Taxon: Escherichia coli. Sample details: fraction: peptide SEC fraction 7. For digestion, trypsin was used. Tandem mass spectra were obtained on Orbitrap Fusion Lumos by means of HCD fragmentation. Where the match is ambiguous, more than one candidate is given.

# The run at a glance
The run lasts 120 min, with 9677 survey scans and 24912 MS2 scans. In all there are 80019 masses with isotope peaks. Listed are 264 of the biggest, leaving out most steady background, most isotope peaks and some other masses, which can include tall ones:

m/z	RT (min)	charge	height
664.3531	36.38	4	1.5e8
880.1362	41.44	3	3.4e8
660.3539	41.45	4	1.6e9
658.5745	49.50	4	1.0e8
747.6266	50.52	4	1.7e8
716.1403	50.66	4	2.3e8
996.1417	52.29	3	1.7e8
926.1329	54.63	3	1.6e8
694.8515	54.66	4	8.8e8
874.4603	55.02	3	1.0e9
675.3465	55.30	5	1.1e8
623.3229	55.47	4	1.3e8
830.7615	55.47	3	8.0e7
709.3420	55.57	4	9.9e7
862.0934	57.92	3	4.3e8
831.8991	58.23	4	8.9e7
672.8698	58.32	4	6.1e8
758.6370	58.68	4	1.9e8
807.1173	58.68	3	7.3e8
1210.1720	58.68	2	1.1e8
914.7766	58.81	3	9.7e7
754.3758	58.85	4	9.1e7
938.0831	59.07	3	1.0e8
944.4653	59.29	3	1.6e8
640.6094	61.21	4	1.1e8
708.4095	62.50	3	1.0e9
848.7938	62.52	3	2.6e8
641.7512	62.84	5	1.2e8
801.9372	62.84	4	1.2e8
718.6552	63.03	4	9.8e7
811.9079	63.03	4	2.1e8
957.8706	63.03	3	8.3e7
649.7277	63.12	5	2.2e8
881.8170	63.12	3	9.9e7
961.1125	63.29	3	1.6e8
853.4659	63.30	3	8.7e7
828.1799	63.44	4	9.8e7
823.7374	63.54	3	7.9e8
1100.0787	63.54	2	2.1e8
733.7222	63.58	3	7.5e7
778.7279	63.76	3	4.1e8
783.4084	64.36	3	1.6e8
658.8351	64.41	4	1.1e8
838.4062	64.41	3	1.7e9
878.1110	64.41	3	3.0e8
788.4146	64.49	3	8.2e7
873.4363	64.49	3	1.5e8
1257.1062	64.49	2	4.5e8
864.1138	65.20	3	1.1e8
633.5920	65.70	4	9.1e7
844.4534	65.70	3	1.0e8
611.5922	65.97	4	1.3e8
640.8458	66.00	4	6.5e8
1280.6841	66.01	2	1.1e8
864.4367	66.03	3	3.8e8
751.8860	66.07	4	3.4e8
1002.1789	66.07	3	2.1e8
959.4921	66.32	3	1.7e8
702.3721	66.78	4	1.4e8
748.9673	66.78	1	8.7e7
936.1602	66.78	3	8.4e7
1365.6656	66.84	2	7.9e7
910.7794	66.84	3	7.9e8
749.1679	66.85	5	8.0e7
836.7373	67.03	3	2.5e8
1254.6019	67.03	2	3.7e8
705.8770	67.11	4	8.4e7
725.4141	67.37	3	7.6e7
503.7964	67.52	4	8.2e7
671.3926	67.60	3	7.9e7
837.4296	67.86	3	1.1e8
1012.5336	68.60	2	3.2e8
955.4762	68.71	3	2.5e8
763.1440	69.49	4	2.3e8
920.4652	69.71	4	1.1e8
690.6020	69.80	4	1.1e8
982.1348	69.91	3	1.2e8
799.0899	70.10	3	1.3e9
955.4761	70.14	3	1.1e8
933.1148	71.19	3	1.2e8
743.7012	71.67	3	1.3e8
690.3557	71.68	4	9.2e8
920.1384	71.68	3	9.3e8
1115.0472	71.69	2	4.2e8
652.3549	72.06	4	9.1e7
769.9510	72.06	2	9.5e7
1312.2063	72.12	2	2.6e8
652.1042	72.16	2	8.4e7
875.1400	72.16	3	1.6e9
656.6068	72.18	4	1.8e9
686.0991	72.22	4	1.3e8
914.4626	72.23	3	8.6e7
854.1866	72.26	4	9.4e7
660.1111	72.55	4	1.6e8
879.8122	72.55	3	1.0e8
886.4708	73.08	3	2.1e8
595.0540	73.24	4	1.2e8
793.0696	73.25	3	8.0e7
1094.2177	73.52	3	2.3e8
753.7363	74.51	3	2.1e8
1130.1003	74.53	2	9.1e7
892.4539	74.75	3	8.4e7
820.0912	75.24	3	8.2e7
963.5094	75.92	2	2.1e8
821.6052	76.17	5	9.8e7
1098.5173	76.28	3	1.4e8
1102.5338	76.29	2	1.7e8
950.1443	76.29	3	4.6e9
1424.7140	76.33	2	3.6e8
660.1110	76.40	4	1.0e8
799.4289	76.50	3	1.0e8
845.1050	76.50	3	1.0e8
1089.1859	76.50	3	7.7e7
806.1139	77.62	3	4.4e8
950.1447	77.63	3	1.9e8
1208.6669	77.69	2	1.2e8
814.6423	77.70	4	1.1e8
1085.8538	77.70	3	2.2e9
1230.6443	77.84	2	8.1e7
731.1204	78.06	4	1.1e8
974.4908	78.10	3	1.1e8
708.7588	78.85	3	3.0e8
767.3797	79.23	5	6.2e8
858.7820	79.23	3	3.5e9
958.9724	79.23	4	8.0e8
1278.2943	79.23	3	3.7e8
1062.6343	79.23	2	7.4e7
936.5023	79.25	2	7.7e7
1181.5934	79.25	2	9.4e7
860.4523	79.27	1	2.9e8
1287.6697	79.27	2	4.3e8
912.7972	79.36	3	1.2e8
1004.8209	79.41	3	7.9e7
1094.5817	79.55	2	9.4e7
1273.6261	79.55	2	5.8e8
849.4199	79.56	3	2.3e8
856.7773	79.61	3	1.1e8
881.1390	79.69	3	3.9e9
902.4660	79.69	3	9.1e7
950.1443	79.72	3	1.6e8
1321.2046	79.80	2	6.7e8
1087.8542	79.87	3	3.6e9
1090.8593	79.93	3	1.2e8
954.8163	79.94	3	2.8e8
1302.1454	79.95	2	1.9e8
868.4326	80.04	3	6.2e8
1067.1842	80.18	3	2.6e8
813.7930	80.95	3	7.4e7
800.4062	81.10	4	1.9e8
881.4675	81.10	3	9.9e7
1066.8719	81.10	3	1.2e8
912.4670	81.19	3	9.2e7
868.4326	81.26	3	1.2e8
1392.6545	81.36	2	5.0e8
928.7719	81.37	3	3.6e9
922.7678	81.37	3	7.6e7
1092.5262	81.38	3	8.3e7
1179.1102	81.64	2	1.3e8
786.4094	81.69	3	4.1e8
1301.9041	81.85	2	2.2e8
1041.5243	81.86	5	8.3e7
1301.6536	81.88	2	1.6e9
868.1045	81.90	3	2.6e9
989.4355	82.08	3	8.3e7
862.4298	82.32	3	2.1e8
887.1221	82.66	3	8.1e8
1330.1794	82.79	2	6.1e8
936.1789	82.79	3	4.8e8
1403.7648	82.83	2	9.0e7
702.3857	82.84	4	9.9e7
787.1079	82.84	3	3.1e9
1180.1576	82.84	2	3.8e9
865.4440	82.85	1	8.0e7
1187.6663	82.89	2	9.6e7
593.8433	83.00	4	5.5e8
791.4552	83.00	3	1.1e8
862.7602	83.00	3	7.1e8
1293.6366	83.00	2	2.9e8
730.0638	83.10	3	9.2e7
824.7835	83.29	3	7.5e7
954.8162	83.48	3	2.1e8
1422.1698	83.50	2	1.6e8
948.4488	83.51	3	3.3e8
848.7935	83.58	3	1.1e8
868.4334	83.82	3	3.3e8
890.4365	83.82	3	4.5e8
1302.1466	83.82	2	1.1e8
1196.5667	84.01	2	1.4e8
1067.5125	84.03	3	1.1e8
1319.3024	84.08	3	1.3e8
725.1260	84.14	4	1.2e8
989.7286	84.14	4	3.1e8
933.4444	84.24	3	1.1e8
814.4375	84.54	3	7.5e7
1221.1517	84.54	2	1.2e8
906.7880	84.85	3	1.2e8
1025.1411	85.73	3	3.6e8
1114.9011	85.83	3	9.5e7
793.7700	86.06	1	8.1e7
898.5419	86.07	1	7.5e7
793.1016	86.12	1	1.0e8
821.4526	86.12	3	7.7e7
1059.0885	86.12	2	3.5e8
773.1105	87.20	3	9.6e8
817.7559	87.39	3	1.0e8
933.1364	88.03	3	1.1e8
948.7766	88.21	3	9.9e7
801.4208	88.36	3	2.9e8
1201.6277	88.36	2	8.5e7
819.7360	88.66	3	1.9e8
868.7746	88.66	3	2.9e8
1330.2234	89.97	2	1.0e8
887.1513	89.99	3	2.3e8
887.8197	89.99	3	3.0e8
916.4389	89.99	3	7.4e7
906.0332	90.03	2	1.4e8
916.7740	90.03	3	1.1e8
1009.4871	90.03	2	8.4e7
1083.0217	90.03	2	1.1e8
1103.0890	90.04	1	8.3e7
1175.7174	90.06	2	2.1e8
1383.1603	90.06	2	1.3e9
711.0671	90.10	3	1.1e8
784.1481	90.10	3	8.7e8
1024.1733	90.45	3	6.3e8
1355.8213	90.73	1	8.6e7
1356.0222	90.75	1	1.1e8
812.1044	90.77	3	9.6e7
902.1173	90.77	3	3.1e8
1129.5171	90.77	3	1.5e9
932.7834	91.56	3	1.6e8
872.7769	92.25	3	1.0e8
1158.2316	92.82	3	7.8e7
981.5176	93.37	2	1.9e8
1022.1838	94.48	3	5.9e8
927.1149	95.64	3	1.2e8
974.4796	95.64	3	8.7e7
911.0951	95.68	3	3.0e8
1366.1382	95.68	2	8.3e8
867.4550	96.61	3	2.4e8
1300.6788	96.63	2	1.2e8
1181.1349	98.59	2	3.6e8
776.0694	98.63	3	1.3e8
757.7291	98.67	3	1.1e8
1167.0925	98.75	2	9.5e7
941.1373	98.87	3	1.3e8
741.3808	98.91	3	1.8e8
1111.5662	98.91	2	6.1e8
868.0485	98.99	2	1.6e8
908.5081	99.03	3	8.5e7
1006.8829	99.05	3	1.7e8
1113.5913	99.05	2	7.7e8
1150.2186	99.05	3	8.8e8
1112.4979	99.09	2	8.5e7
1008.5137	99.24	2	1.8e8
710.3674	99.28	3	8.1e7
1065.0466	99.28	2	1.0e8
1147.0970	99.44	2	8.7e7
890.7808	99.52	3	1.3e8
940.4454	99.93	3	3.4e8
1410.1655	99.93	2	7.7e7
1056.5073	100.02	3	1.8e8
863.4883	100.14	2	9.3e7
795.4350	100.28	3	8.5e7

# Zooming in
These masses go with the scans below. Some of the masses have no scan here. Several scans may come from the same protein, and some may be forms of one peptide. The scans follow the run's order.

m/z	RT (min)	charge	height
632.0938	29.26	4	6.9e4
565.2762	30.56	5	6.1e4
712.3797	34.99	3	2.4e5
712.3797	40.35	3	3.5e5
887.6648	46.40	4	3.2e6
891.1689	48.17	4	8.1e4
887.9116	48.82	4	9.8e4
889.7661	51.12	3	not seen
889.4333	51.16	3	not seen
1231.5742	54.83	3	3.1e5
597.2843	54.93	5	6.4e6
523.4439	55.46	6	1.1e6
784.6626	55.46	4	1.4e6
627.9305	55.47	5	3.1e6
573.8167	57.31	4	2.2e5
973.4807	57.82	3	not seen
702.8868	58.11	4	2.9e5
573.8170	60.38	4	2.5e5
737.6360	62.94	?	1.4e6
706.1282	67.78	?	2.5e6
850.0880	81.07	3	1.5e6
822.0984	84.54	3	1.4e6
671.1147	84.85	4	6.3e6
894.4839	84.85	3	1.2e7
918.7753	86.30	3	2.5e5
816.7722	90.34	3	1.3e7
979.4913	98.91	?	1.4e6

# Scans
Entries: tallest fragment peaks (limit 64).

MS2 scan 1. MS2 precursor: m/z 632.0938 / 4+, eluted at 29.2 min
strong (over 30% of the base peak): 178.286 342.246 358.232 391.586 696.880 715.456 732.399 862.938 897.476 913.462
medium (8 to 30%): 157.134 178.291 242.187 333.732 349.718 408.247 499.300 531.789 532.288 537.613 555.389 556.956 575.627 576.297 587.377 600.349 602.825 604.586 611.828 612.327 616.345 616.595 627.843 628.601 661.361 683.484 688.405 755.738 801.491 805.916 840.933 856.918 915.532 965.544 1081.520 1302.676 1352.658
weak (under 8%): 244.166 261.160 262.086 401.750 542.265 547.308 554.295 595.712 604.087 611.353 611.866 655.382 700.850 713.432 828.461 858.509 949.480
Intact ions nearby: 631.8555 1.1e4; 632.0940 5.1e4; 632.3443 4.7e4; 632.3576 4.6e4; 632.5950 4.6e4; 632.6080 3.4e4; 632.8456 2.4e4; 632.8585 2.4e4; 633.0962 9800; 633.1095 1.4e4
Proposed sequence: IFKGEILGGM[+15.9949]AAVEQPEKPAAQPK
Estimated probability: 99%
Source protein: Small ribosomal subunit protein uS3 (rpsC, P0A7V5)
Labelled peaks: y2 = 244.166, b2 = 261.160, int GGM[+15.9949] = 262.086, b10 2+ = 531.789, b10 2+ iso1 = 532.288, y15 3+ = 537.613, y10 2+ = 547.308, y17 3+ = 575.627, b12 2+ = 602.825, y6 = 611.353, y11 2+ = 611.828, y11 2+ iso1 = 612.327, precursor-NH3 4+ = 627.843, y12 2+ = 661.361, b6 = 688.405, y13 2+ = 696.880, y14 2+ = 732.399, y22 3+ = 755.738, b7 = 801.491, y15 2+ = 805.916, b8 = 858.509, y17 2+ = 862.938, b9 = 915.532, y9 = 965.544

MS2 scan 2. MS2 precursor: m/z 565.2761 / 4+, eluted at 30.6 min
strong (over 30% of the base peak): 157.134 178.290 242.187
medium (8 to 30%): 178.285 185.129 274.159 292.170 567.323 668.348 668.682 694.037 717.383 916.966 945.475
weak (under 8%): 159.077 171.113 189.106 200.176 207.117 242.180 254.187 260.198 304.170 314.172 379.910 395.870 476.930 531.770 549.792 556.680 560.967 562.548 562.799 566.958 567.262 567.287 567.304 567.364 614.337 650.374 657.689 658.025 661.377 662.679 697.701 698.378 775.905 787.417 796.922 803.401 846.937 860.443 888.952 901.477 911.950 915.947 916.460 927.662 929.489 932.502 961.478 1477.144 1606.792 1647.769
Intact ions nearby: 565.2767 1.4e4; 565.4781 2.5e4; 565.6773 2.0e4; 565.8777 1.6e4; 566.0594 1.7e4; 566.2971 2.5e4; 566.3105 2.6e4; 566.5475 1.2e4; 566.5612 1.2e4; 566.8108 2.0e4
Proposed sequence: no peptide assigned

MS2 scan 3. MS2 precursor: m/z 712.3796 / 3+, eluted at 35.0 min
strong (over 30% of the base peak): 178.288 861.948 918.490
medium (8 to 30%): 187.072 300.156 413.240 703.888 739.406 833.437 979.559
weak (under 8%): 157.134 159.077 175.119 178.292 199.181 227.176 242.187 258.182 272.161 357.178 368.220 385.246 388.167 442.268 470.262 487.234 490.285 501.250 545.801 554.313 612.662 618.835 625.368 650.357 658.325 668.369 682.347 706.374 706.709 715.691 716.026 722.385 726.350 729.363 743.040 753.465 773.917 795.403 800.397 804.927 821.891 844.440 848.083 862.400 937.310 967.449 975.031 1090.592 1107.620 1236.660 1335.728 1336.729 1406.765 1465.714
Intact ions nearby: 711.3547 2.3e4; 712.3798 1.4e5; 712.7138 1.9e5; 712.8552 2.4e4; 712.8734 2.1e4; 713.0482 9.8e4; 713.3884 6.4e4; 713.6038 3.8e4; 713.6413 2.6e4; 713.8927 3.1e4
Proposed sequence: no confident match

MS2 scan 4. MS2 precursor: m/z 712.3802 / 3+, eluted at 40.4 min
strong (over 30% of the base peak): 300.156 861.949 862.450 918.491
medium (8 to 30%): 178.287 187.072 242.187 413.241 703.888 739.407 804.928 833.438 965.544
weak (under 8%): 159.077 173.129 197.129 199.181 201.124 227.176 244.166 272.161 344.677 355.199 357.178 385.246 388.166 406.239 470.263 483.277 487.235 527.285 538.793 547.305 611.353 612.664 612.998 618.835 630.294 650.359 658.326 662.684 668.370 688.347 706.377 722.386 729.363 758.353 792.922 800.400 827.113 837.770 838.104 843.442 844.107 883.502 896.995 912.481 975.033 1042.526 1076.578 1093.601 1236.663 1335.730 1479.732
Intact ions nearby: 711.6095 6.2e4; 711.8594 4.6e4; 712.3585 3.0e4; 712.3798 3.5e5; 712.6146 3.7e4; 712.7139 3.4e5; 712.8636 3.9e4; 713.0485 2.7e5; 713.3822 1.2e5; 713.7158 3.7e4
Relative to scan 1, this peptide measures about 390.23 Da lighter. Shared peaks include scan 1's y2, y6, y9 and y10 2+.
Proposed sequence: GEILGGMAAVE[+14.0157]QPEKPAAQPK
Estimated probability: 90%
Source protein: Small ribosomal subunit protein uS3 (rpsC, P0A7V5)
Labelled peaks: a2 = 159.077, b2 = 187.072, int IL-CO = 199.181, int IL = 227.176, y2 = 244.166, a3 = 272.161, b3 = 300.156, y3-NH3 = 355.199, a4 = 385.246, b4 = 413.241, b5 = 470.263, y9 2+ = 483.277, b6 = 527.285, y10-NH3 2+ = 538.793, y10 2+ = 547.305, y6 = 611.353, y18 3+ = 612.664, y18 3+ iso1 = 612.998, y11 2+ = 618.835, y19 3+ = 650.359, b7 = 658.326, y12 2+ = 668.370, y13 2+ = 703.888, precursor-H2O 3+ = 706.377, b8 = 729.363, y14 2+ = 739.407, b9 = 800.400, y15 2+ = 804.928, y16 2+ = 833.438, y17 2+ = 861.949, y17 2+ iso1 = 862.450, y18 2+ = 918.491, y9 = 965.544, y19 2+ = 975.033, b11 = 1042.526, y10-NH3 = 1076.578, y10 = 1093.601, y11 = 1236.663, y12 = 1335.730

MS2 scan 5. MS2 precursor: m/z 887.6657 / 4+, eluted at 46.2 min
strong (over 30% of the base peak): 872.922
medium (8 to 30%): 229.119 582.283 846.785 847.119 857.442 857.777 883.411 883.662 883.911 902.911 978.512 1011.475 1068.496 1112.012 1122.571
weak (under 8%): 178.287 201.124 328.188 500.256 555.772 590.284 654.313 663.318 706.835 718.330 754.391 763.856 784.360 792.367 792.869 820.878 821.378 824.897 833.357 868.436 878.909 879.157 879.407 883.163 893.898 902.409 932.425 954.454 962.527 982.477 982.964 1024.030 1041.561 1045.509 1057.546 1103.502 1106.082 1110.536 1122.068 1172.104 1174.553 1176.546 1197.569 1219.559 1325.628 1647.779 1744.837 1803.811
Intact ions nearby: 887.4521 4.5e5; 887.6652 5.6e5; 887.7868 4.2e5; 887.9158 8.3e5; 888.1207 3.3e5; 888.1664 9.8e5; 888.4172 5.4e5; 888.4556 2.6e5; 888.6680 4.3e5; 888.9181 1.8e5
Proposed sequence: LFNHLENNQSQSNGGYPPYNVELVDENHYR
Estimated probability: 99%
Source protein: Small heat shock protein IbpA (ibpA, P0C055)
Labelled peaks: int VE-CO = 201.124, int VE = 229.119, int LVD = 328.188, b9 2+ = 555.772, y14 3+ = 582.283, b10-H2O 2+ = 590.284, b11-H2O 2+ = 654.313, b11 2+ = 663.318, b12 2+ = 706.835, y5 = 718.330, b6 = 754.391, b13 2+ = 763.856, y20 3+ = 784.360, b14 2+ = 792.367, b14 2+ iso1 = 792.869, b15 2+ = 820.878, b15 2+ iso1 = 821.378, y6 = 833.357, b7 = 868.436, y14 2+ = 872.922, precursor-H2O 4+ = 883.163, precursor-NH3 4+ = 883.411, precursor-NH3 4+ iso1 = 883.662, precursor-NH3 4+ iso2 = 883.911, b16-NH3 2+ = 893.898, b16 2+ = 902.409, b16 2+ iso1 = 902.911, y7 = 932.425, y15 2+ = 954.454, b8 = 982.477, y16 2+ = 982.964, y17 2+ = 1011.475, y8 = 1045.509, y18 2+ = 1068.496, y19-NH3 2+ = 1103.502, b9 = 1110.536, y19 2+ = 1112.012, y9 = 1174.553, b10 = 1197.569, y21 2+ = 1219.559, b11 = 1325.628, y13 = 1647.779, y14 = 1744.837, b16 = 1803.811

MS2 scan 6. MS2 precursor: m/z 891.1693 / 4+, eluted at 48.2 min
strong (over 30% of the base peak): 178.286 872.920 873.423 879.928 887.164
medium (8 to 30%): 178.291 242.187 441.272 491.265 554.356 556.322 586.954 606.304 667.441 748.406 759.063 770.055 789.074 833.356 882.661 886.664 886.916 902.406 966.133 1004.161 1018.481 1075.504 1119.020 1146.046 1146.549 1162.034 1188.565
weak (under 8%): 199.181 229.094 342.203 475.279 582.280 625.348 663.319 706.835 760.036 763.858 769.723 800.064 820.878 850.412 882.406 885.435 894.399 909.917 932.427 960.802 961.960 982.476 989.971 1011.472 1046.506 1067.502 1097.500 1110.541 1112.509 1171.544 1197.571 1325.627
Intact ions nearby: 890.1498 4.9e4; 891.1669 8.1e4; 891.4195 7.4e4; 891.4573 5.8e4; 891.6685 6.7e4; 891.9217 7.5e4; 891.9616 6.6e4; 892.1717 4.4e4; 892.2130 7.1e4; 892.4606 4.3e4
Proposed sequence: LFNHLENNQSQSNGGYPPYNVE[+14.0157]LVDENHYR
Estimated probability: 40%
Could also be: other (confidence 60%)
Source protein: Small heat shock protein IbpA (ibpA, P0C055), if the peptide is right
Labelled peaks: int NGG = 229.094, y14 3+ = 586.954, b5 = 625.348, b11 2+ = 663.319, b12 2+ = 706.835, b13 2+ = 763.858, b15 2+ = 820.878, y6 = 833.356, y14 2+ = 879.928, precursor-H2O 4+ = 886.664, precursor-NH3 4+ = 886.916, precursor-NH3 4+ iso1 = 887.164, b16 2+ = 902.406, y7 = 932.427, b8 = 982.476, y16 2+ = 989.971, y17 2+ = 1018.481, y18 2+ = 1075.504, b9 = 1110.541, y19 2+ = 1119.020, y9-NH3 = 1171.544, y9 = 1188.565, b10 = 1197.571, b11 = 1325.627

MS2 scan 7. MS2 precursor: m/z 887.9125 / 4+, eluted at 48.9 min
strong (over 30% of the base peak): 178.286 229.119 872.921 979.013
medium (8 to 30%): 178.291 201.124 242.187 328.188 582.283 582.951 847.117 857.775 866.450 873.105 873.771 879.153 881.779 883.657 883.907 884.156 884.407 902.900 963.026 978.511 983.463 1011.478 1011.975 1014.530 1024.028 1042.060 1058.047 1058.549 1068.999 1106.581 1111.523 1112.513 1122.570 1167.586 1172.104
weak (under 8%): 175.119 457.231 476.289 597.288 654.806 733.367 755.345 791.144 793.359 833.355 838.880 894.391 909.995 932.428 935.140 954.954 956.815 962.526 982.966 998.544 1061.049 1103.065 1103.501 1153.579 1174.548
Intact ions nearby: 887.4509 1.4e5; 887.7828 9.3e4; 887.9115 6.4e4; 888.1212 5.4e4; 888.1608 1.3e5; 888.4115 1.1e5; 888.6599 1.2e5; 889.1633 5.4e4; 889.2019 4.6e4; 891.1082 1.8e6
Proposed sequence: LFNHLENN[+0.9840]QSQSNGGYPPYNVELVDENHYR
Estimated probability: 30%
Could also be: LFN[+0.9840]HLENNQSQSNGGYPPYNVELVDENHYR (confidence 25%); LFNHLEN[+0.9840]NQSQSNGGYPPYNVELVDENHYR (confidence 25%); LFNHLENNQSQSN[+0.9840]GGYPPYNVELVDENHYR (confidence 10%); other (confidence 10%)
These differ only in where the modification sits.
Source protein: Small heat shock protein IbpA (ibpA, P0C055)
Labelled peaks (top candidate): y1 = 175.119, int LVD = 328.188, y3-H2O = 457.231, y14 3+ = 582.283, b11-H2O 2+ = 654.806, b13-H2O 2+ = 755.345, y6 = 833.355, y14 2+ = 872.921, precursor-NH3 4+ = 883.657, precursor-NH3 4+ iso1 = 883.907, precursor-NH3 4+ iso2 = 884.156, precursor-NH3 4+ iso3 = 884.407, y23 3+ = 894.391, b16 2+ = 902.900, y7 = 932.428, y16 2+ = 982.966, b8 = 983.463, y17 2+ = 1011.478, y17 2+ iso1 = 1011.975, y19-NH3 2+ = 1103.501, b9 = 1111.523, y9 = 1174.548

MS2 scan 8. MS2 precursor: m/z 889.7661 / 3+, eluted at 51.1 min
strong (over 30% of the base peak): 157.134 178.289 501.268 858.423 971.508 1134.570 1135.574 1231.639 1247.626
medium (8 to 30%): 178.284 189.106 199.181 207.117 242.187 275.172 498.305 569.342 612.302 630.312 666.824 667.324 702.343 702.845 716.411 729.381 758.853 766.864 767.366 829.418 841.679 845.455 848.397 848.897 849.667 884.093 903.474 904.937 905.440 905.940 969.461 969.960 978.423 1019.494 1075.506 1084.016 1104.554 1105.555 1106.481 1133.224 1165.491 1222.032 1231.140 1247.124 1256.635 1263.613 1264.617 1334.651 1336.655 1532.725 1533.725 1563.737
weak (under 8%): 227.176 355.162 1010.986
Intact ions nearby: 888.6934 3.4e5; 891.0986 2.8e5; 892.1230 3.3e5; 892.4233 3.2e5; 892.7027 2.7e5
Proposed sequence: VRELAFEQMNNAEYIEVEPEQK isolated at M+1
Estimated probability: 90%
Source protein: ATP-dependent RNA helicase RhlB (rhlB, P0A8J8)
Labelled peaks: y2 = 275.172, int PEQ = 355.162, b4 = 498.305, y4 = 501.268, b5 = 569.342, y5-H2O = 612.302, y5 = 630.312, b11 2+ = 666.824, b11 2+ iso1 = 667.324, b12 2+ = 702.343, b12 2+ iso1 = 702.845, b6 = 716.411, y6 = 729.381, b13 2+ = 766.864, b13 2+ iso1 = 767.366, b7 = 845.455, b14 2+ = 848.397, b14 2+ iso1 = 848.897, y7 = 858.423, b15 2+ = 904.937, b15 2+ iso1 = 905.440, b15 2+ iso2 = 905.940, b16 2+ = 969.461, b16 2+ iso1 = 969.960, y8 = 971.508, b9 = 1104.554, b9 iso1 = 1105.555, y9 = 1134.570, y9 iso1 = 1135.574, y10 = 1263.613, y10 iso1 = 1264.617, y11 = 1334.651, b13 = 1532.725, b13 iso1 = 1533.725

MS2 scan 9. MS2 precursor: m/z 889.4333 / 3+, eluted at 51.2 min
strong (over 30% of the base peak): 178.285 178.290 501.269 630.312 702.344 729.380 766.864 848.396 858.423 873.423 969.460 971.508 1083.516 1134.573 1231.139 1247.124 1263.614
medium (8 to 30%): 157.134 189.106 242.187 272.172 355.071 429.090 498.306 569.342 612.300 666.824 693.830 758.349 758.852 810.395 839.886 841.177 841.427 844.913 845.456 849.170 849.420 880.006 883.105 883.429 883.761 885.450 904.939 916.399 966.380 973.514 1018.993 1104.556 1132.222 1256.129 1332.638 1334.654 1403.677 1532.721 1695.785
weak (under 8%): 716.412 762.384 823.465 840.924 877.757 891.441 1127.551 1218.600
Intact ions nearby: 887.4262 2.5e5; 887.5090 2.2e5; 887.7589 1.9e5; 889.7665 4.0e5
Proposed sequence: VRELAFEQMNNAEYIEVEPEQK
Estimated probability: 99%
Source protein: ATP-dependent RNA helicase RhlB (rhlB, P0A8J8)
Labelled peaks: b4 = 498.306, y4 = 501.269, b5 = 569.342, y5-H2O = 612.300, y5 = 630.312, b11 2+ = 666.824, b12-NH3 2+ = 693.830, b12 2+ = 702.344, b6 = 716.412, y6 = 729.380, b13-NH3 2+ = 758.349, b13-NH3 2+ iso1 = 758.852, b13 2+ = 766.864, b14-NH3 2+ = 839.886, b7 = 845.456, b14 2+ = 848.396, y7 = 858.423, precursor-H2O 3+ = 883.429, precursor-NH3 3+ = 883.761, b15 2+ = 904.939, b16 2+ = 969.460, y8 = 971.508, b8 = 973.514, b17 2+ = 1018.993, b18 2+ = 1083.516, b9 = 1104.556, y9 = 1134.573, b10 = 1218.600, y10 = 1263.614, b11 = 1332.638, y11 = 1334.654, b12 = 1403.677, b13 = 1532.721, b14 = 1695.785

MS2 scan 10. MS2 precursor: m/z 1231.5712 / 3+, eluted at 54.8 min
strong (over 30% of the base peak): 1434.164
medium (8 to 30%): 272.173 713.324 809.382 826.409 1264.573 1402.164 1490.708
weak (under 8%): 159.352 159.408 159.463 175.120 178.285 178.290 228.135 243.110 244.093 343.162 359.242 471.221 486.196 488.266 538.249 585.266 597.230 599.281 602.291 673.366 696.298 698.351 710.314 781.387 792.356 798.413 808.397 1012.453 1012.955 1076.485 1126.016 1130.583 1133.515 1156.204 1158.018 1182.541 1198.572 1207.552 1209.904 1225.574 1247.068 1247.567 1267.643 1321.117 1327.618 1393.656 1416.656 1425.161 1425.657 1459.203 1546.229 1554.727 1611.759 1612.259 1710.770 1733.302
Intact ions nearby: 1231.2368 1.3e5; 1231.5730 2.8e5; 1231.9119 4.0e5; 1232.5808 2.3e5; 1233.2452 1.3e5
Proposed sequence: VQDQNQIPELNVYQC[+57.0215]GTYQM[+15.9949]HSLQEAQDIAR
Estimated probability: 90%
Source protein: S-ribosylhomocysteine lyase (luxS, Q8X902)
Labelled peaks: y1 = 175.120, b2 = 228.135, int QN = 243.110, int QD = 244.093, b3 = 343.162, y3 = 359.242, b4 = 471.221, int QDQN = 486.196, b5 = 585.266, y6 = 673.366, b6-NH3 = 696.298, b6 = 713.324, a7 = 798.413, b7-H2O = 808.397, b7-NH3 = 809.382, b7 = 826.409, y17 2+ = 1012.453, y17 2+ iso1 = 1012.955, y18 2+ = 1076.485, y19-CH4SO 2+ = 1126.016, y10 = 1130.583, y19 2+ = 1158.018, y20 2+ = 1207.552, precursor-H2O 3+ = 1225.574, y21 2+ = 1264.573, y11 = 1267.643, y22 2+ = 1321.117, y24-CH4SO 2+ = 1402.164, y24-H2O 2+ = 1425.161, y24-NH3 2+ = 1425.657, y24 2+ = 1434.164, y25 2+ = 1490.708, y26-NH3 2+ = 1546.229, y26 2+ = 1554.727, y27 2+ = 1611.759, y27 2+ iso1 = 1612.259, y29 2+ = 1733.302

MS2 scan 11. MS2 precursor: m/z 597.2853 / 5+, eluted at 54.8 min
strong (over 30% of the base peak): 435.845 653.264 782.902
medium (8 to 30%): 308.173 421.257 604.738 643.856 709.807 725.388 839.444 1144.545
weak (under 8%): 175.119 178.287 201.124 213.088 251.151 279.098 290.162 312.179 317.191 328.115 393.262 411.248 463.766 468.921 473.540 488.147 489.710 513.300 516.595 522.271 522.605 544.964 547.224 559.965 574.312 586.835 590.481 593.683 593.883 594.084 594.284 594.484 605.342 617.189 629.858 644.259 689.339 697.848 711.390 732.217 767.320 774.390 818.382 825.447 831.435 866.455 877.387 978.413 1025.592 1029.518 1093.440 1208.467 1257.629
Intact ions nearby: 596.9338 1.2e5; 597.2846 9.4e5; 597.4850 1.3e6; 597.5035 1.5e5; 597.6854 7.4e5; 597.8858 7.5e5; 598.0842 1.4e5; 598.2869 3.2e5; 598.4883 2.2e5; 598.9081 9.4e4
Proposed sequence: GLHIPAVTHVFNYDLPDDC[+57.0215]EDYVHR
Estimated probability: 99%
Source protein: ATP-dependent RNA helicase RhlB (rhlB, P0A8J8)
Labelled peaks: y1 = 175.119, int VT = 201.124, int PD = 213.088, int LH = 251.151, int YD = 279.098, b3-H2O = 290.162, b3 = 308.173, y2 = 312.179, int PDD = 328.115, a4 = 393.262, y3 = 411.248, b4 = 421.257, y10 3+ = 435.845, b9 2+ = 463.766, y11 3+ = 473.540, int PDDC[+57.0215] = 488.147, y7 2+ = 489.710, b10 2+ = 513.300, b14 3+ = 522.271, b14 3+ iso1 = 522.605, y8 2+ = 547.224, b15 3+ = 559.965, y4 = 574.312, b11 2+ = 586.835, precursor-H2O 5+ = 593.683, precursor-NH3 5+ = 593.883, precursor-NH3 5+ iso1 = 594.084, precursor-NH3 5+ iso2 = 594.284, precursor-NH3 5+ iso3 = 594.484, y9 2+ = 604.738, int PAVTHV = 605.342, int PDDC[+57.0215]E = 617.189, b12 2+ = 643.856, y10-H2O 2+ = 644.259, y10 2+ = 653.264, y5 = 689.339, y11 2+ = 709.807, b13 2+ = 725.388, int PDDC[+57.0215]ED = 732.217, y12 2+ = 767.320, b14-NH3 2+ = 774.390, b14 2+ = 782.902, y6 = 818.382, b15 2+ = 839.444, y7 = 978.413, b10 = 1025.592, y8 = 1093.440, y9 = 1208.467

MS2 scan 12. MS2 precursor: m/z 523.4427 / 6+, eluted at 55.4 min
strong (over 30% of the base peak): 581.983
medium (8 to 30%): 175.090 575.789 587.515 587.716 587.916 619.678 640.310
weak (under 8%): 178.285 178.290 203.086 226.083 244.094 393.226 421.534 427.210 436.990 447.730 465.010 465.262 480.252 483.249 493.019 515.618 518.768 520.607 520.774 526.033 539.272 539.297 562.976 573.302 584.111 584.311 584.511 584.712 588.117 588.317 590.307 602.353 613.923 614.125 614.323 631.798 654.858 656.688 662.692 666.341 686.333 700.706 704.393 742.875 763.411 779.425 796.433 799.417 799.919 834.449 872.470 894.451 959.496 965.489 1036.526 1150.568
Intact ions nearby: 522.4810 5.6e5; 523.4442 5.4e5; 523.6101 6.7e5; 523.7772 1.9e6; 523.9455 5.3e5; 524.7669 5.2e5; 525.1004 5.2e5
Proposed sequence: AMVQHVIDAANELGAAHVHLVYGHGGDLLK
Estimated probability: 99%
Source protein: Bifunctional protein GlmU (glmU, P0ACC8)
Labelled peaks: a2 = 175.090, b2 = 203.086, int NE-H2O = 226.083, int NE = 244.094, b8 2+ = 447.730, y9 2+ = 480.252, b9 2+ = 483.249, y14 3+ = 515.618, b10 2+ = 518.768, precursor-NH3 6+ = 520.607, precursor-NH3 6+ iso1 = 520.774, y15 3+ = 539.297, y16 3+ = 562.976, b11 2+ = 575.789, y17 3+ = 581.983, y6 = 602.353, y18 3+ = 619.678, b12-NH3 2+ = 631.798, b12 2+ = 640.310, y12 2+ = 654.858, y19 3+ = 662.692, b6 = 666.341, y20 3+ = 700.706, y13 2+ = 704.393, b7 = 779.425, y8 = 796.433, y17 2+ = 872.470, b8 = 894.451, y9 = 959.496, b9 = 965.489, b10 = 1036.526, b11 = 1150.568

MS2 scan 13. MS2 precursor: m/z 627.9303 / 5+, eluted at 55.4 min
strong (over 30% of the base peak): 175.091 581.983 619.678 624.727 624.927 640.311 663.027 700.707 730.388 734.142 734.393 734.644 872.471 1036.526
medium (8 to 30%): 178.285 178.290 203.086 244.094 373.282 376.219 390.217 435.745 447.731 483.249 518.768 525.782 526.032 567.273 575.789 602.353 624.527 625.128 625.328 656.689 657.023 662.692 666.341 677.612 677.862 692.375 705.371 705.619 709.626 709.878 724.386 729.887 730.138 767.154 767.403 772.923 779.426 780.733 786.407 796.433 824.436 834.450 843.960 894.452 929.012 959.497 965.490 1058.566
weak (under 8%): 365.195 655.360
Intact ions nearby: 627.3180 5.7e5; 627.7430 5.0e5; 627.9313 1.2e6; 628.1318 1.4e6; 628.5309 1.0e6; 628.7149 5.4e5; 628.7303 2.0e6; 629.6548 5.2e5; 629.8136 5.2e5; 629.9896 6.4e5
Same neutral mass as scan 12, at another charge and at about the same time. Recurring here: that scan's y6, y8, y9, y17 2+, y17 3+, y18 3+, y19 3+ and y20 3+.
Proposed sequence: AMVQHVIDAANELGAAHVHLVYGHGGDLLK
Estimated probability: 99%
Source protein: Bifunctional protein GlmU (glmU, P0ACC8)
Labelled peaks: a2 = 175.091, b2 = 203.086, int NE = 244.094, int VQH = 365.195, y3 = 373.282, b7 2+ = 390.217, b8 2+ = 447.731, b9 2+ = 483.249, b10 2+ = 518.768, b5 = 567.273, b11 2+ = 575.789, y17 3+ = 581.983, y6 = 602.353, y18 3+ = 619.678, precursor-NH3 5+ = 624.527, precursor-NH3 5+ iso1 = 624.727, precursor-NH3 5+ iso2 = 624.927, precursor-NH3 5+ iso3 = 625.128, b12 2+ = 640.311, y19 3+ = 662.692, y19 3+ iso1 = 663.027, b6 = 666.341, y20 3+ = 700.707, y21 3+ = 724.386, y14 2+ = 772.923, b7 = 779.426, b22 3+ = 780.733, y23 3+ = 786.407, y8 = 796.433, y16 2+ = 843.960, y17 2+ = 872.471, b8 = 894.452, y18 2+ = 929.012, y9 = 959.497, b9 = 965.490, b10 = 1036.526, y10 = 1058.566

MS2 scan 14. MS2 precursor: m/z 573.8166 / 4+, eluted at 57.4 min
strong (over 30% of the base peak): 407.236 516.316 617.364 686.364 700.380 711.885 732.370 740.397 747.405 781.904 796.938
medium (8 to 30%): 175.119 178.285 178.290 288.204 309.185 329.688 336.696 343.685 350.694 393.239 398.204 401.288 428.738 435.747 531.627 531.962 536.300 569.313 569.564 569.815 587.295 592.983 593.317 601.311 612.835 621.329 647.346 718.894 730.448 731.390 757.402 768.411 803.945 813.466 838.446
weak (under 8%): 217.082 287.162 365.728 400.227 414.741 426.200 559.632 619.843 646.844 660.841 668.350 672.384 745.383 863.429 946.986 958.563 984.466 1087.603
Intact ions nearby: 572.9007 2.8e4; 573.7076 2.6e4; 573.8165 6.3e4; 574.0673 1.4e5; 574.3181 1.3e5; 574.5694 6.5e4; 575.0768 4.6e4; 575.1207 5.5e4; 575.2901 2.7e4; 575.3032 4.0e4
Proposed sequence: GE[+14.0157]RPFVLGPTHEEVITDLIR
Estimated probability: 55%
Could also be: GER[+14.0157]PFVLGPTHEEVITDLIR (confidence 25%); other (confidence 20%)
These differ only in where the modification sits.
Source protein: Proline--tRNA ligase (proS, Q8X8W2)
Labelled peaks (top candidate): y1 = 175.119, int TD = 217.082, y2 = 288.204, y5 2+ = 309.185, b6 2+ = 350.694, y6 2+ = 365.728, y3 = 401.288, b7 2+ = 407.236, b8 2+ = 435.747, y4 = 516.316, y14 3+ = 531.627, y14 3+ iso1 = 531.962, precursor-H2O 4+ = 569.313, precursor-NH3 4+ = 569.564, precursor-NH3 4+ iso1 = 569.815, b16 3+ = 592.983, b16 3+ iso1 = 593.317, b5 = 601.311, y10 2+ = 612.835, y5 = 617.364, a6 = 672.384, b6 = 700.380, y12 2+ = 711.885, y6 = 730.448, y13-H2O 2+ = 731.390, b13 2+ = 732.370, y13 2+ = 740.397, b14 2+ = 781.904, y14 2+ = 796.938, b7 = 813.466, b15 2+ = 838.446, y8 = 958.563, y9 = 1087.603

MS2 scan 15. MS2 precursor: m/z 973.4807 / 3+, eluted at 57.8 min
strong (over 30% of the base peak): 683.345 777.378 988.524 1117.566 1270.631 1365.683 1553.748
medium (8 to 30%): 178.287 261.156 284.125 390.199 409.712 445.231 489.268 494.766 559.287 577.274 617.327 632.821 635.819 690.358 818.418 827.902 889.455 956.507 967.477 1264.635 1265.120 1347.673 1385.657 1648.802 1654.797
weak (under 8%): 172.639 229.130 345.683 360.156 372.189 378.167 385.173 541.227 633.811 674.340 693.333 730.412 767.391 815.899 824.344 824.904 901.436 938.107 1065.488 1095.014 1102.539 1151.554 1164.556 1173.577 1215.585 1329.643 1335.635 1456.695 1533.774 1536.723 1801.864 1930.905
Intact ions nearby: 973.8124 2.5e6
Proposed sequence: HGGPEVLQAVEFTPADPAENEIQVENK
Estimated probability: 99%
Source protein: Quinone oxidoreductase 1 (qorA, P28304)
Labelled peaks: y2 = 261.156, int GPE = 284.125, b7 2+ = 345.683, int EFT-H2O = 360.156, y3-H2O = 372.189, int EFT = 378.167, int TPAD = 385.173, y3 = 390.199, b8 2+ = 409.712, b9 2+ = 445.231, y4 = 489.268, b10 2+ = 494.766, int PAENE = 541.227, b11 2+ = 559.287, b6 = 577.274, y5 = 617.327, b12 2+ = 632.821, y11 2+ = 635.819, b13-H2O 2+ = 674.340, b13 2+ = 683.345, b7 = 690.358, y12 2+ = 693.333, y6 = 730.412, b15 2+ = 767.391, y14 2+ = 777.378, b16-H2O 2+ = 815.899, b8 = 818.418, b16 2+ = 824.904, y15 2+ = 827.902, b9 = 889.455, y16 2+ = 901.436, precursor-H2O 3+ = 967.477, b10 = 988.524, b21 2+ = 1095.014, y9 = 1102.539, b11 = 1117.566, b22 2+ = 1151.554, y10 = 1173.577, b23 2+ = 1215.585, b12 = 1264.635, b24 2+ = 1265.120, y11 = 1270.631, b25 2+ = 1329.643, b13-H2O = 1347.673, b13 = 1365.683, y12 = 1385.657, y13 = 1456.695, b15 = 1533.774, y14-NH3 = 1536.723, y14 = 1553.748, b16 = 1648.802, y15 = 1654.797, y16 = 1801.864, y17 = 1930.905

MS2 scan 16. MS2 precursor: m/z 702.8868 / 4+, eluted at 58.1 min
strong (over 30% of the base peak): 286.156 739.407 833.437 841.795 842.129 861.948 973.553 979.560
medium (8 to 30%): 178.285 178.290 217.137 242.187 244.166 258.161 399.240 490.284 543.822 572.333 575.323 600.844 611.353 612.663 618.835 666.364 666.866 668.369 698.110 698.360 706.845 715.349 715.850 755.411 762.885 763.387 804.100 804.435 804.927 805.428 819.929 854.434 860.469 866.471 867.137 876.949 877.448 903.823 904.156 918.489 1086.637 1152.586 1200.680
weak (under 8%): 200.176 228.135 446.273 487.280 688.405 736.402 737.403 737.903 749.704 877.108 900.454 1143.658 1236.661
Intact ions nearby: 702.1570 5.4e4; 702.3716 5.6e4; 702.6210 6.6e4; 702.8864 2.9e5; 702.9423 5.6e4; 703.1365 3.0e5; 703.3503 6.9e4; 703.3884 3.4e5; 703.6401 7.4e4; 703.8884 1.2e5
Compared with scan 4, this peptide measures about 673.40 Da heavier. Shared peaks include that scan's y11 2+, y12 2+, y14 2+, y15 2+, y16 2+, y17 2+, y18 2+ and y18 3+. Shifted by that mass: scan 4's b2 to 860.469 (b7 here), b3 to 973.553 (b8 here), b4 to 1086.637 (b9 here), b5 to 1143.658 (b10 here), b6 to 1200.680 (b11 here).
Proposed sequence: VWIFKGEILGGMAAVEQPE[+14.0157]KPAAQPK
Estimated probability: 75%
Could also be: VWIFKGEILGGMAAVEQPEK[+14.0157]PAAQPK (confidence 10%)
These differ only in where the modification sits.
Source protein: Small ribosomal subunit protein uS3 (rpsC, P0A7V5)
Labelled peaks (top candidate): int LGG = 228.135, y2 = 244.166, a2 = 258.161, b2 = 286.156, b3 = 399.240, b8 2+ = 487.280, y9 2+ = 490.284, b9 2+ = 543.822, b10 2+ = 572.333, b11 2+ = 600.844, y6 = 611.353, y18 3+ = 612.663, y11 2+ = 618.835, b12 2+ = 666.364, b12 2+ iso1 = 666.866, y12 2+ = 668.369, b14 2+ = 737.403, b14 2+ iso1 = 737.903, y14 2+ = 739.407, y23 3+ = 804.100, y23 3+ iso1 = 804.435, y15 2+ = 804.927, y15 2+ iso1 = 805.428, y16 2+ = 833.437, y24 3+ = 841.795, y24 3+ iso1 = 842.129, b7 = 860.469, y17 2+ = 861.948, y25 3+ = 903.823, y25 3+ iso1 = 904.156, y18 2+ = 918.489, b8 = 973.553, y9 = 979.560, b9 = 1086.637, b10 = 1143.658, b11 = 1200.680, y11 = 1236.661

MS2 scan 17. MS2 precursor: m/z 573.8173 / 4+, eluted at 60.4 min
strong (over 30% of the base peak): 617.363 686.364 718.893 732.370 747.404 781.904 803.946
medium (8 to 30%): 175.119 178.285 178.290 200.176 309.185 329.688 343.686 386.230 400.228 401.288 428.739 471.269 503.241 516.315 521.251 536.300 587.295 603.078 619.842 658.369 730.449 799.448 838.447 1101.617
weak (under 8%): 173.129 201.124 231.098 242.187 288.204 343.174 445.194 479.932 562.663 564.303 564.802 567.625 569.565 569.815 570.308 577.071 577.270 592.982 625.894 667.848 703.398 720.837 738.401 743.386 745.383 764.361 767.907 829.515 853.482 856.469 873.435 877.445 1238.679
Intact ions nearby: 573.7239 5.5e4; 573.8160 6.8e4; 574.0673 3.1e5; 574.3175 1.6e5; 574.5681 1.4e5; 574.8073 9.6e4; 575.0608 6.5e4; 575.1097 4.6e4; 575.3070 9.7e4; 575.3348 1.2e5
Proposed sequence: GERPFVLGPTHE[+14.0157]EVITDLIR
Estimated probability: 80%
Could also be: GERPFVLGPTHEE[+14.0157]VITDLIR (confidence 10%)
These differ only in where the modification sits.
Source protein: Proline--tRNA ligase (proS, Q8X8W2)
Labelled peaks (top candidate): y1 = 175.119, y2 = 288.204, y5 2+ = 309.185, b3 = 343.174, b6 2+ = 343.686, b7 2+ = 400.228, y3 = 401.288, b8 2+ = 428.739, y8-NH3 2+ = 471.269, y4 = 516.315, y14 3+ = 536.300, precursor-NH3 4+ = 569.565, precursor-NH3 4+ iso1 = 569.815, b5 = 587.295, b16 3+ = 592.982, y5 = 617.363, y10 2+ = 619.842, a6 = 658.369, b12 2+ = 667.848, b6 = 686.364, y12 2+ = 718.893, y6 = 730.449, b13 2+ = 732.370, y13-H2O 2+ = 738.401, y13 2+ = 747.404, b14 2+ = 781.904, b7 = 799.448, y14 2+ = 803.946, y7 = 829.515, b15 2+ = 838.447, y15 2+ = 853.482, b8 = 856.469, y9 = 1101.617, y10 = 1238.679

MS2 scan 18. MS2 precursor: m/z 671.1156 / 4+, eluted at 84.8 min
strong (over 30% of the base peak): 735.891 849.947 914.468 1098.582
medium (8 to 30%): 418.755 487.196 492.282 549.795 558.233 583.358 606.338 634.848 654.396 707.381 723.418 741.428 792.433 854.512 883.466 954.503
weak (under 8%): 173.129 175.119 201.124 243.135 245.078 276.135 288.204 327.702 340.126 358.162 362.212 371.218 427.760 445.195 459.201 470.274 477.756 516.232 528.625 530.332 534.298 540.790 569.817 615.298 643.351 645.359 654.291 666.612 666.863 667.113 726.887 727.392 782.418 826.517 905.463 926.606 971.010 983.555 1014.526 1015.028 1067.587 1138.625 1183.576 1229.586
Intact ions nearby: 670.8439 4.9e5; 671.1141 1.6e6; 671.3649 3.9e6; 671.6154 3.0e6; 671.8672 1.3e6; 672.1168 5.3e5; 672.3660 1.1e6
Proposed sequence: RLEAIASLEDLGAGFALATHDLEIR
Estimated probability: 99%
Source protein: Transcription-repair-coupling factor (mfd, P30958)
Labelled peaks: int SL-CO = 173.129, y1 = 175.119, int SL = 201.124, int LE = 243.135, int ED = 245.078, int AGF = 276.135, y2 = 288.204, b6 2+ = 327.702, int LED = 358.162, b7-H2O 2+ = 362.212, b7 2+ = 371.218, b8-H2O 2+ = 418.755, b8 2+ = 427.760, int SLED = 445.195, b4 = 470.274, y8 2+ = 477.756, b9 2+ = 492.282, y15 3+ = 528.625, y4 = 530.332, y9 2+ = 534.298, b10-H2O 2+ = 540.790, b10 2+ = 549.795, y10 2+ = 569.817, b5 = 583.358, b11 2+ = 606.338, b12 2+ = 634.848, y11 2+ = 643.351, y5 = 645.359, b6 = 654.396, precursor-H2O 4+ = 666.612, precursor-NH3 4+ = 666.863, precursor-NH3 4+ iso1 = 667.113, y13 2+ = 707.381, b7-H2O = 723.418, y14-H2O 2+ = 726.887, y14-H2O 2+ iso1 = 727.392, y14 2+ = 735.891, b7 = 741.428, y6 = 782.418, y15 2+ = 792.433, a8 = 826.517, y16 2+ = 849.947, b8 = 854.512, y7 = 883.466, y17-H2O 2+ = 905.463, y17 2+ = 914.468, y8 = 954.503, y18 2+ = 971.010, b9 = 983.555, y19 2+ = 1014.526, y19 2+ iso1 = 1015.028, y9 = 1067.587, b10 = 1098.582, y10 = 1138.625

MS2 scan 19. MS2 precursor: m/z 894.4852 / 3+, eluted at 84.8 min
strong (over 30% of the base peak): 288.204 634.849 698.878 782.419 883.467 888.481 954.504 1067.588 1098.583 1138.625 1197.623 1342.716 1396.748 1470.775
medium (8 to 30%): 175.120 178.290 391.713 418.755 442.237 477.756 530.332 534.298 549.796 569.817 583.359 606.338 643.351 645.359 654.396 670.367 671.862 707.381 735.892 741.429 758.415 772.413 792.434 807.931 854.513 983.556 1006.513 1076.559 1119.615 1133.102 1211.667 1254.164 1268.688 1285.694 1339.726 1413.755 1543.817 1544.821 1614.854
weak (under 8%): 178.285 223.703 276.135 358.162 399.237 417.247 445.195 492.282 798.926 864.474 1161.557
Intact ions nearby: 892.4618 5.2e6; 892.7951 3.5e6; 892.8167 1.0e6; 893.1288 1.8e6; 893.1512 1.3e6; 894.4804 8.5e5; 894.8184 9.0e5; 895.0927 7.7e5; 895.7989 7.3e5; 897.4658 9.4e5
The same neutral mass as scan 18, at another charge and at about the same time. Shared peaks include scan 18's y9, y9 2+, y10, y10 2+, y11 2+, y13 2+, y14 2+ and y15 2+.
Proposed sequence: RLEAIASLEDLGAGFALATHDLEIR
Estimated probability: 99%
Source protein: Transcription-repair-coupling factor (mfd, P30958)
Labelled peaks: y1 = 175.120, int AGF = 276.135, y2 = 288.204, int LED = 358.162, y6 2+ = 391.713, b3 = 399.237, y3 = 417.247, b8-H2O 2+ = 418.755, y7 2+ = 442.237, int SLED = 445.195, y8 2+ = 477.756, b9 2+ = 492.282, y4 = 530.332, y9 2+ = 534.298, b10 2+ = 549.796, y10 2+ = 569.817, b5 = 583.359, b11 2+ = 606.338, b12 2+ = 634.849, y11 2+ = 643.351, y5 = 645.359, b6 = 654.396, b13 2+ = 670.367, y12 2+ = 671.862, b14 2+ = 698.878, y13 2+ = 707.381, y14 2+ = 735.892, b7 = 741.429, b15 2+ = 772.413, y6 = 782.419, y15 2+ = 792.434, b16-H2O 2+ = 798.926, b16 2+ = 807.931, b8 = 854.513, b17 2+ = 864.474, y7 = 883.467, precursor-H2O 3+ = 888.481, y8 = 954.504, b9 = 983.556, y9 = 1067.588, b21 2+ = 1076.559, b10 = 1098.583, b22 2+ = 1133.102, y10 = 1138.625, b23 2+ = 1197.623, b11 = 1211.667, b24 2+ = 1254.164, b12 = 1268.688, y11 = 1285.694, b13 = 1339.726, y12 = 1342.716, b14 = 1396.748, y13 = 1413.755, y14 = 1470.775, b15 = 1543.817, b15 iso1 = 1544.821, b16 = 1614.854

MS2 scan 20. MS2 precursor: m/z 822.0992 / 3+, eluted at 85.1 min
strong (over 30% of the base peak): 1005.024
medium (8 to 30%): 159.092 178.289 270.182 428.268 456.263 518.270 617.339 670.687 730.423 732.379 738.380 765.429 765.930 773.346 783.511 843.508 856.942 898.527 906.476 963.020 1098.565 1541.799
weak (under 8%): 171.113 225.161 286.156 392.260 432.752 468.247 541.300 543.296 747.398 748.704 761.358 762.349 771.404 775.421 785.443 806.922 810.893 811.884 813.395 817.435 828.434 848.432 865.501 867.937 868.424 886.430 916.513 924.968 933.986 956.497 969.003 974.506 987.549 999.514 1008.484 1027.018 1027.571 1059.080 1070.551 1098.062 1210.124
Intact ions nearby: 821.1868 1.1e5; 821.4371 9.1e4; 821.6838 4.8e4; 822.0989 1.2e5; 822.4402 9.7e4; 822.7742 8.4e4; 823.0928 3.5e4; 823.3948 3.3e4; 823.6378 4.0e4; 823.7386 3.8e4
Proposed sequence: GIVWPDAIAPFQVAILPMNM[+15.9949]HK
Estimated probability: 55%
Could also be: GIVWPDAIAPFQVAILPM[+15.9949]NMHK (confidence 35%)
These differ only in where the modification sits.
Source protein: Proline--tRNA ligase (proS, Q8X8W2)
Labelled peaks (top candidate): imm(W) = 159.092, b2 = 171.113, b3 = 270.182, a4 = 428.268, b4 = 456.263, int PDAIA = 468.247, int PFQVA = 543.296, y19 3+ = 732.379, y13 2+ = 771.404, y6 = 773.346, y14 2+ = 806.922, y7 = 886.430, y17 2+ = 956.497, y8 = 999.514, y18 2+ = 1005.024, y9 = 1070.551, y19 2+ = 1098.062, y19 2+ iso1 = 1098.565, y13 = 1541.799

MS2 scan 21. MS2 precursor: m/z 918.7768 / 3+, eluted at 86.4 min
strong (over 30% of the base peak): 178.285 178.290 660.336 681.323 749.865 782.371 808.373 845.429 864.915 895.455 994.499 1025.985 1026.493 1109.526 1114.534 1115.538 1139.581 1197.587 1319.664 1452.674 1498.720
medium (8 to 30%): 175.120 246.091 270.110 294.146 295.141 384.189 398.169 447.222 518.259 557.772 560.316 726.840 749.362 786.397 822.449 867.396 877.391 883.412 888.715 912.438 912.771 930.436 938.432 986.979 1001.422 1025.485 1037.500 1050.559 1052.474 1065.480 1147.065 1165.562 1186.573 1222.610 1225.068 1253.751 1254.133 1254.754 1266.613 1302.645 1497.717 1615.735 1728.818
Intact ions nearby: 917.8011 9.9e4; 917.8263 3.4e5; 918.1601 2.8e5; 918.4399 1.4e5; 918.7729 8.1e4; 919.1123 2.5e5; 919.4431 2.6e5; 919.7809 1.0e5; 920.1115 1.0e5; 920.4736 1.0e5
Proposed sequence: YAGMTTLEAGGITGEYLMLTYANDAK
Estimated probability: 99%
Source protein: Transcription-repair-coupling factor (mfd, P30958)
Labelled peaks: y4 = 447.222, y5 = 518.259, y6 = 681.323, y7 = 782.371, b8 = 867.396, y8 = 895.455, precursor-H2O 3+ = 912.771, b9 = 938.432, y9 = 1026.493, b11 = 1052.474, y10 = 1139.581, b12 = 1165.562, b13 = 1266.613, y11 = 1302.645, b15 = 1452.674, b16 = 1615.735, b17 = 1728.818

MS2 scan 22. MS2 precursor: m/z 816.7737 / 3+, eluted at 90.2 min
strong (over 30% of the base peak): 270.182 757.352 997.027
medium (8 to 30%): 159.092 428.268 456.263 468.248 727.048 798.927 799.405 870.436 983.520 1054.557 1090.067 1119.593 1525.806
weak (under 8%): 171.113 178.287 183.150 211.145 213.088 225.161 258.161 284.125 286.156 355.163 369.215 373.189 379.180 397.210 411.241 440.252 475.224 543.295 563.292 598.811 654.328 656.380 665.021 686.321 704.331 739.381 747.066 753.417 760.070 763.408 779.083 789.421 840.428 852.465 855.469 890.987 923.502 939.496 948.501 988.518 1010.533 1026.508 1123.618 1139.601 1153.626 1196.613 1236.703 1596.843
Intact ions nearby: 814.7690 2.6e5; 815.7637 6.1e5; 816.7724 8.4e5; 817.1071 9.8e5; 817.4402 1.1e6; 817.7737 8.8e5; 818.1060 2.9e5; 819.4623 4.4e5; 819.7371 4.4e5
Proposed sequence: GIVWPDAIAPFQVAILPMNMHK
Estimated probability: 99%
Source protein: Proline--tRNA ligase (proS, Q8X8W2)
Labelled peaks: imm(W) = 159.092, b2 = 171.113, int LP-CO = 183.150, int LP = 211.145, int PD = 213.088, int VW-CO = 258.161, b3 = 270.182, int PDA = 284.125, int VW = 286.156, int PFQ = 373.189, y6 2+ = 379.180, int PDAI = 397.210, a4 = 428.268, b4 = 456.263, int PDAIA = 468.248, int PFQVA = 543.295, int PFQVAI = 656.380, y19 3+ = 727.048, b7 = 739.381, y6 = 757.352, y20 3+ = 760.070, y13 2+ = 763.408, y14 2+ = 798.927, b8 = 852.465, y15 2+ = 855.469, y7 = 870.436, y16 2+ = 890.987, b9 = 923.502, y17-H2O 2+ = 939.496, y17 2+ = 948.501, y8 = 983.520, y18-NH3 2+ = 988.518, y18 2+ = 997.027, y9 = 1054.557, y19 2+ = 1090.067, y20 2+ = 1139.601, y10 = 1153.626, y13 = 1525.806, y14 = 1596.843

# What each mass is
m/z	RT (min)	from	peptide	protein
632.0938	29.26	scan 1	IFKGEILGGM[+15.9949]AAVEQPEKPAAQPK	rpsC
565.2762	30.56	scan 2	not assigned	-
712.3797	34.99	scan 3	not assigned	-
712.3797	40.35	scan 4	GEILGGMAAVE[+14.0157]QPEKPAAQPK	rpsC
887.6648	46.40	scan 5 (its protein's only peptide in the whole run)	LFNHLENNQSQSNGGYPPYNVELVDENHYR	ibpA (rests on one peptide)
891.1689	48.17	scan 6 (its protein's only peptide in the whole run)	LFNHLENNQSQSNGGYPPYNVE[+14.0157]LVDENHYR (only a guess)	ibpA, if the peptide is right (rests on one peptide)
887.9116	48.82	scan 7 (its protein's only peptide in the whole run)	LFNHLENN[+0.9840]QSQSNGGYPPYNVELVDENHYR (site uncertain)	ibpA (rests on one peptide)
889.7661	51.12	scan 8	VRELAFEQMNNAEYIEVEPEQK isolated at M+1	rhlB
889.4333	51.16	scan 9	VRELAFEQMNNAEYIEVEPEQK	rhlB
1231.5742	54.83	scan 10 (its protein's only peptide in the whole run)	VQDQNQIPELNVYQC[+57.0215]GTYQM[+15.9949]HSLQEAQDIAR	luxS (rests on one peptide)
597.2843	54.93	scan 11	GLHIPAVTHVFNYDLPDDC[+57.0215]EDYVHR	rhlB
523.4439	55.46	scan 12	AMVQHVIDAANELGAAHVHLVYGHGGDLLK	glmU
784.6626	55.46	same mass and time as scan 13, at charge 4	AMVQHVIDAANELGAAHVHLVYGHGGDLLK	glmU
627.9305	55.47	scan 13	AMVQHVIDAANELGAAHVHLVYGHGGDLLK	glmU
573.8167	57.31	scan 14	GE[+14.0157]RPFVLGPTHEEVITDLIR (site uncertain)	proS
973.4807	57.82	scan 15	HGGPEVLQAVEFTPADPAENEIQVENK	qorA
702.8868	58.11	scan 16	VWIFKGEILGGMAAVEQPE[+14.0157]KPAAQPK (site uncertain)	rpsC
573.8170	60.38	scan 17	GERPFVLGPTHE[+14.0157]EVITDLIR (site uncertain)	proS
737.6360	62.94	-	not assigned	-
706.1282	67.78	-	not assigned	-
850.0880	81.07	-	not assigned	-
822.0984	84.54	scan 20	GIVWPDAIAPFQVAILPMNM[+15.9949]HK (site uncertain)	proS
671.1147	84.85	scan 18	RLEAIASLEDLGAGFALATHDLEIR	mfd
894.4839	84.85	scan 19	RLEAIASLEDLGAGFALATHDLEIR	mfd
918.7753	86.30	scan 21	YAGMTTLEAGGITGEYLMLTYANDAK	mfd
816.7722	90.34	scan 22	GIVWPDAIAPFQVAILPMNMHK	proS
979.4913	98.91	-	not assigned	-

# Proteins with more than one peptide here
- Scans 1, 4 and 16: 3 peptides of Small ribosomal subunit protein uS3 (rpsC, P0A7V5). These scans cover residues 200-225 of its 233 residues.
- Scans 8, 9 and 11: 2 peptides of ATP-dependent RNA helicase RhlB (rhlB, P0A8J8). These scans cover residues 205-226 and 319-343 of its 421 residues.
- Scans 14, 17, 20 and 22: 2 peptides of Proline--tRNA ligase (proS, Q8X8W2). These scans cover residues 100-119 and 464-485 of its 572 residues.
- Scans 18, 19 and 21: 2 peptides of Transcription-repair-coupling factor (mfd, P30958). These scans cover residues 493-518 and 929-953 of its 1148 residues.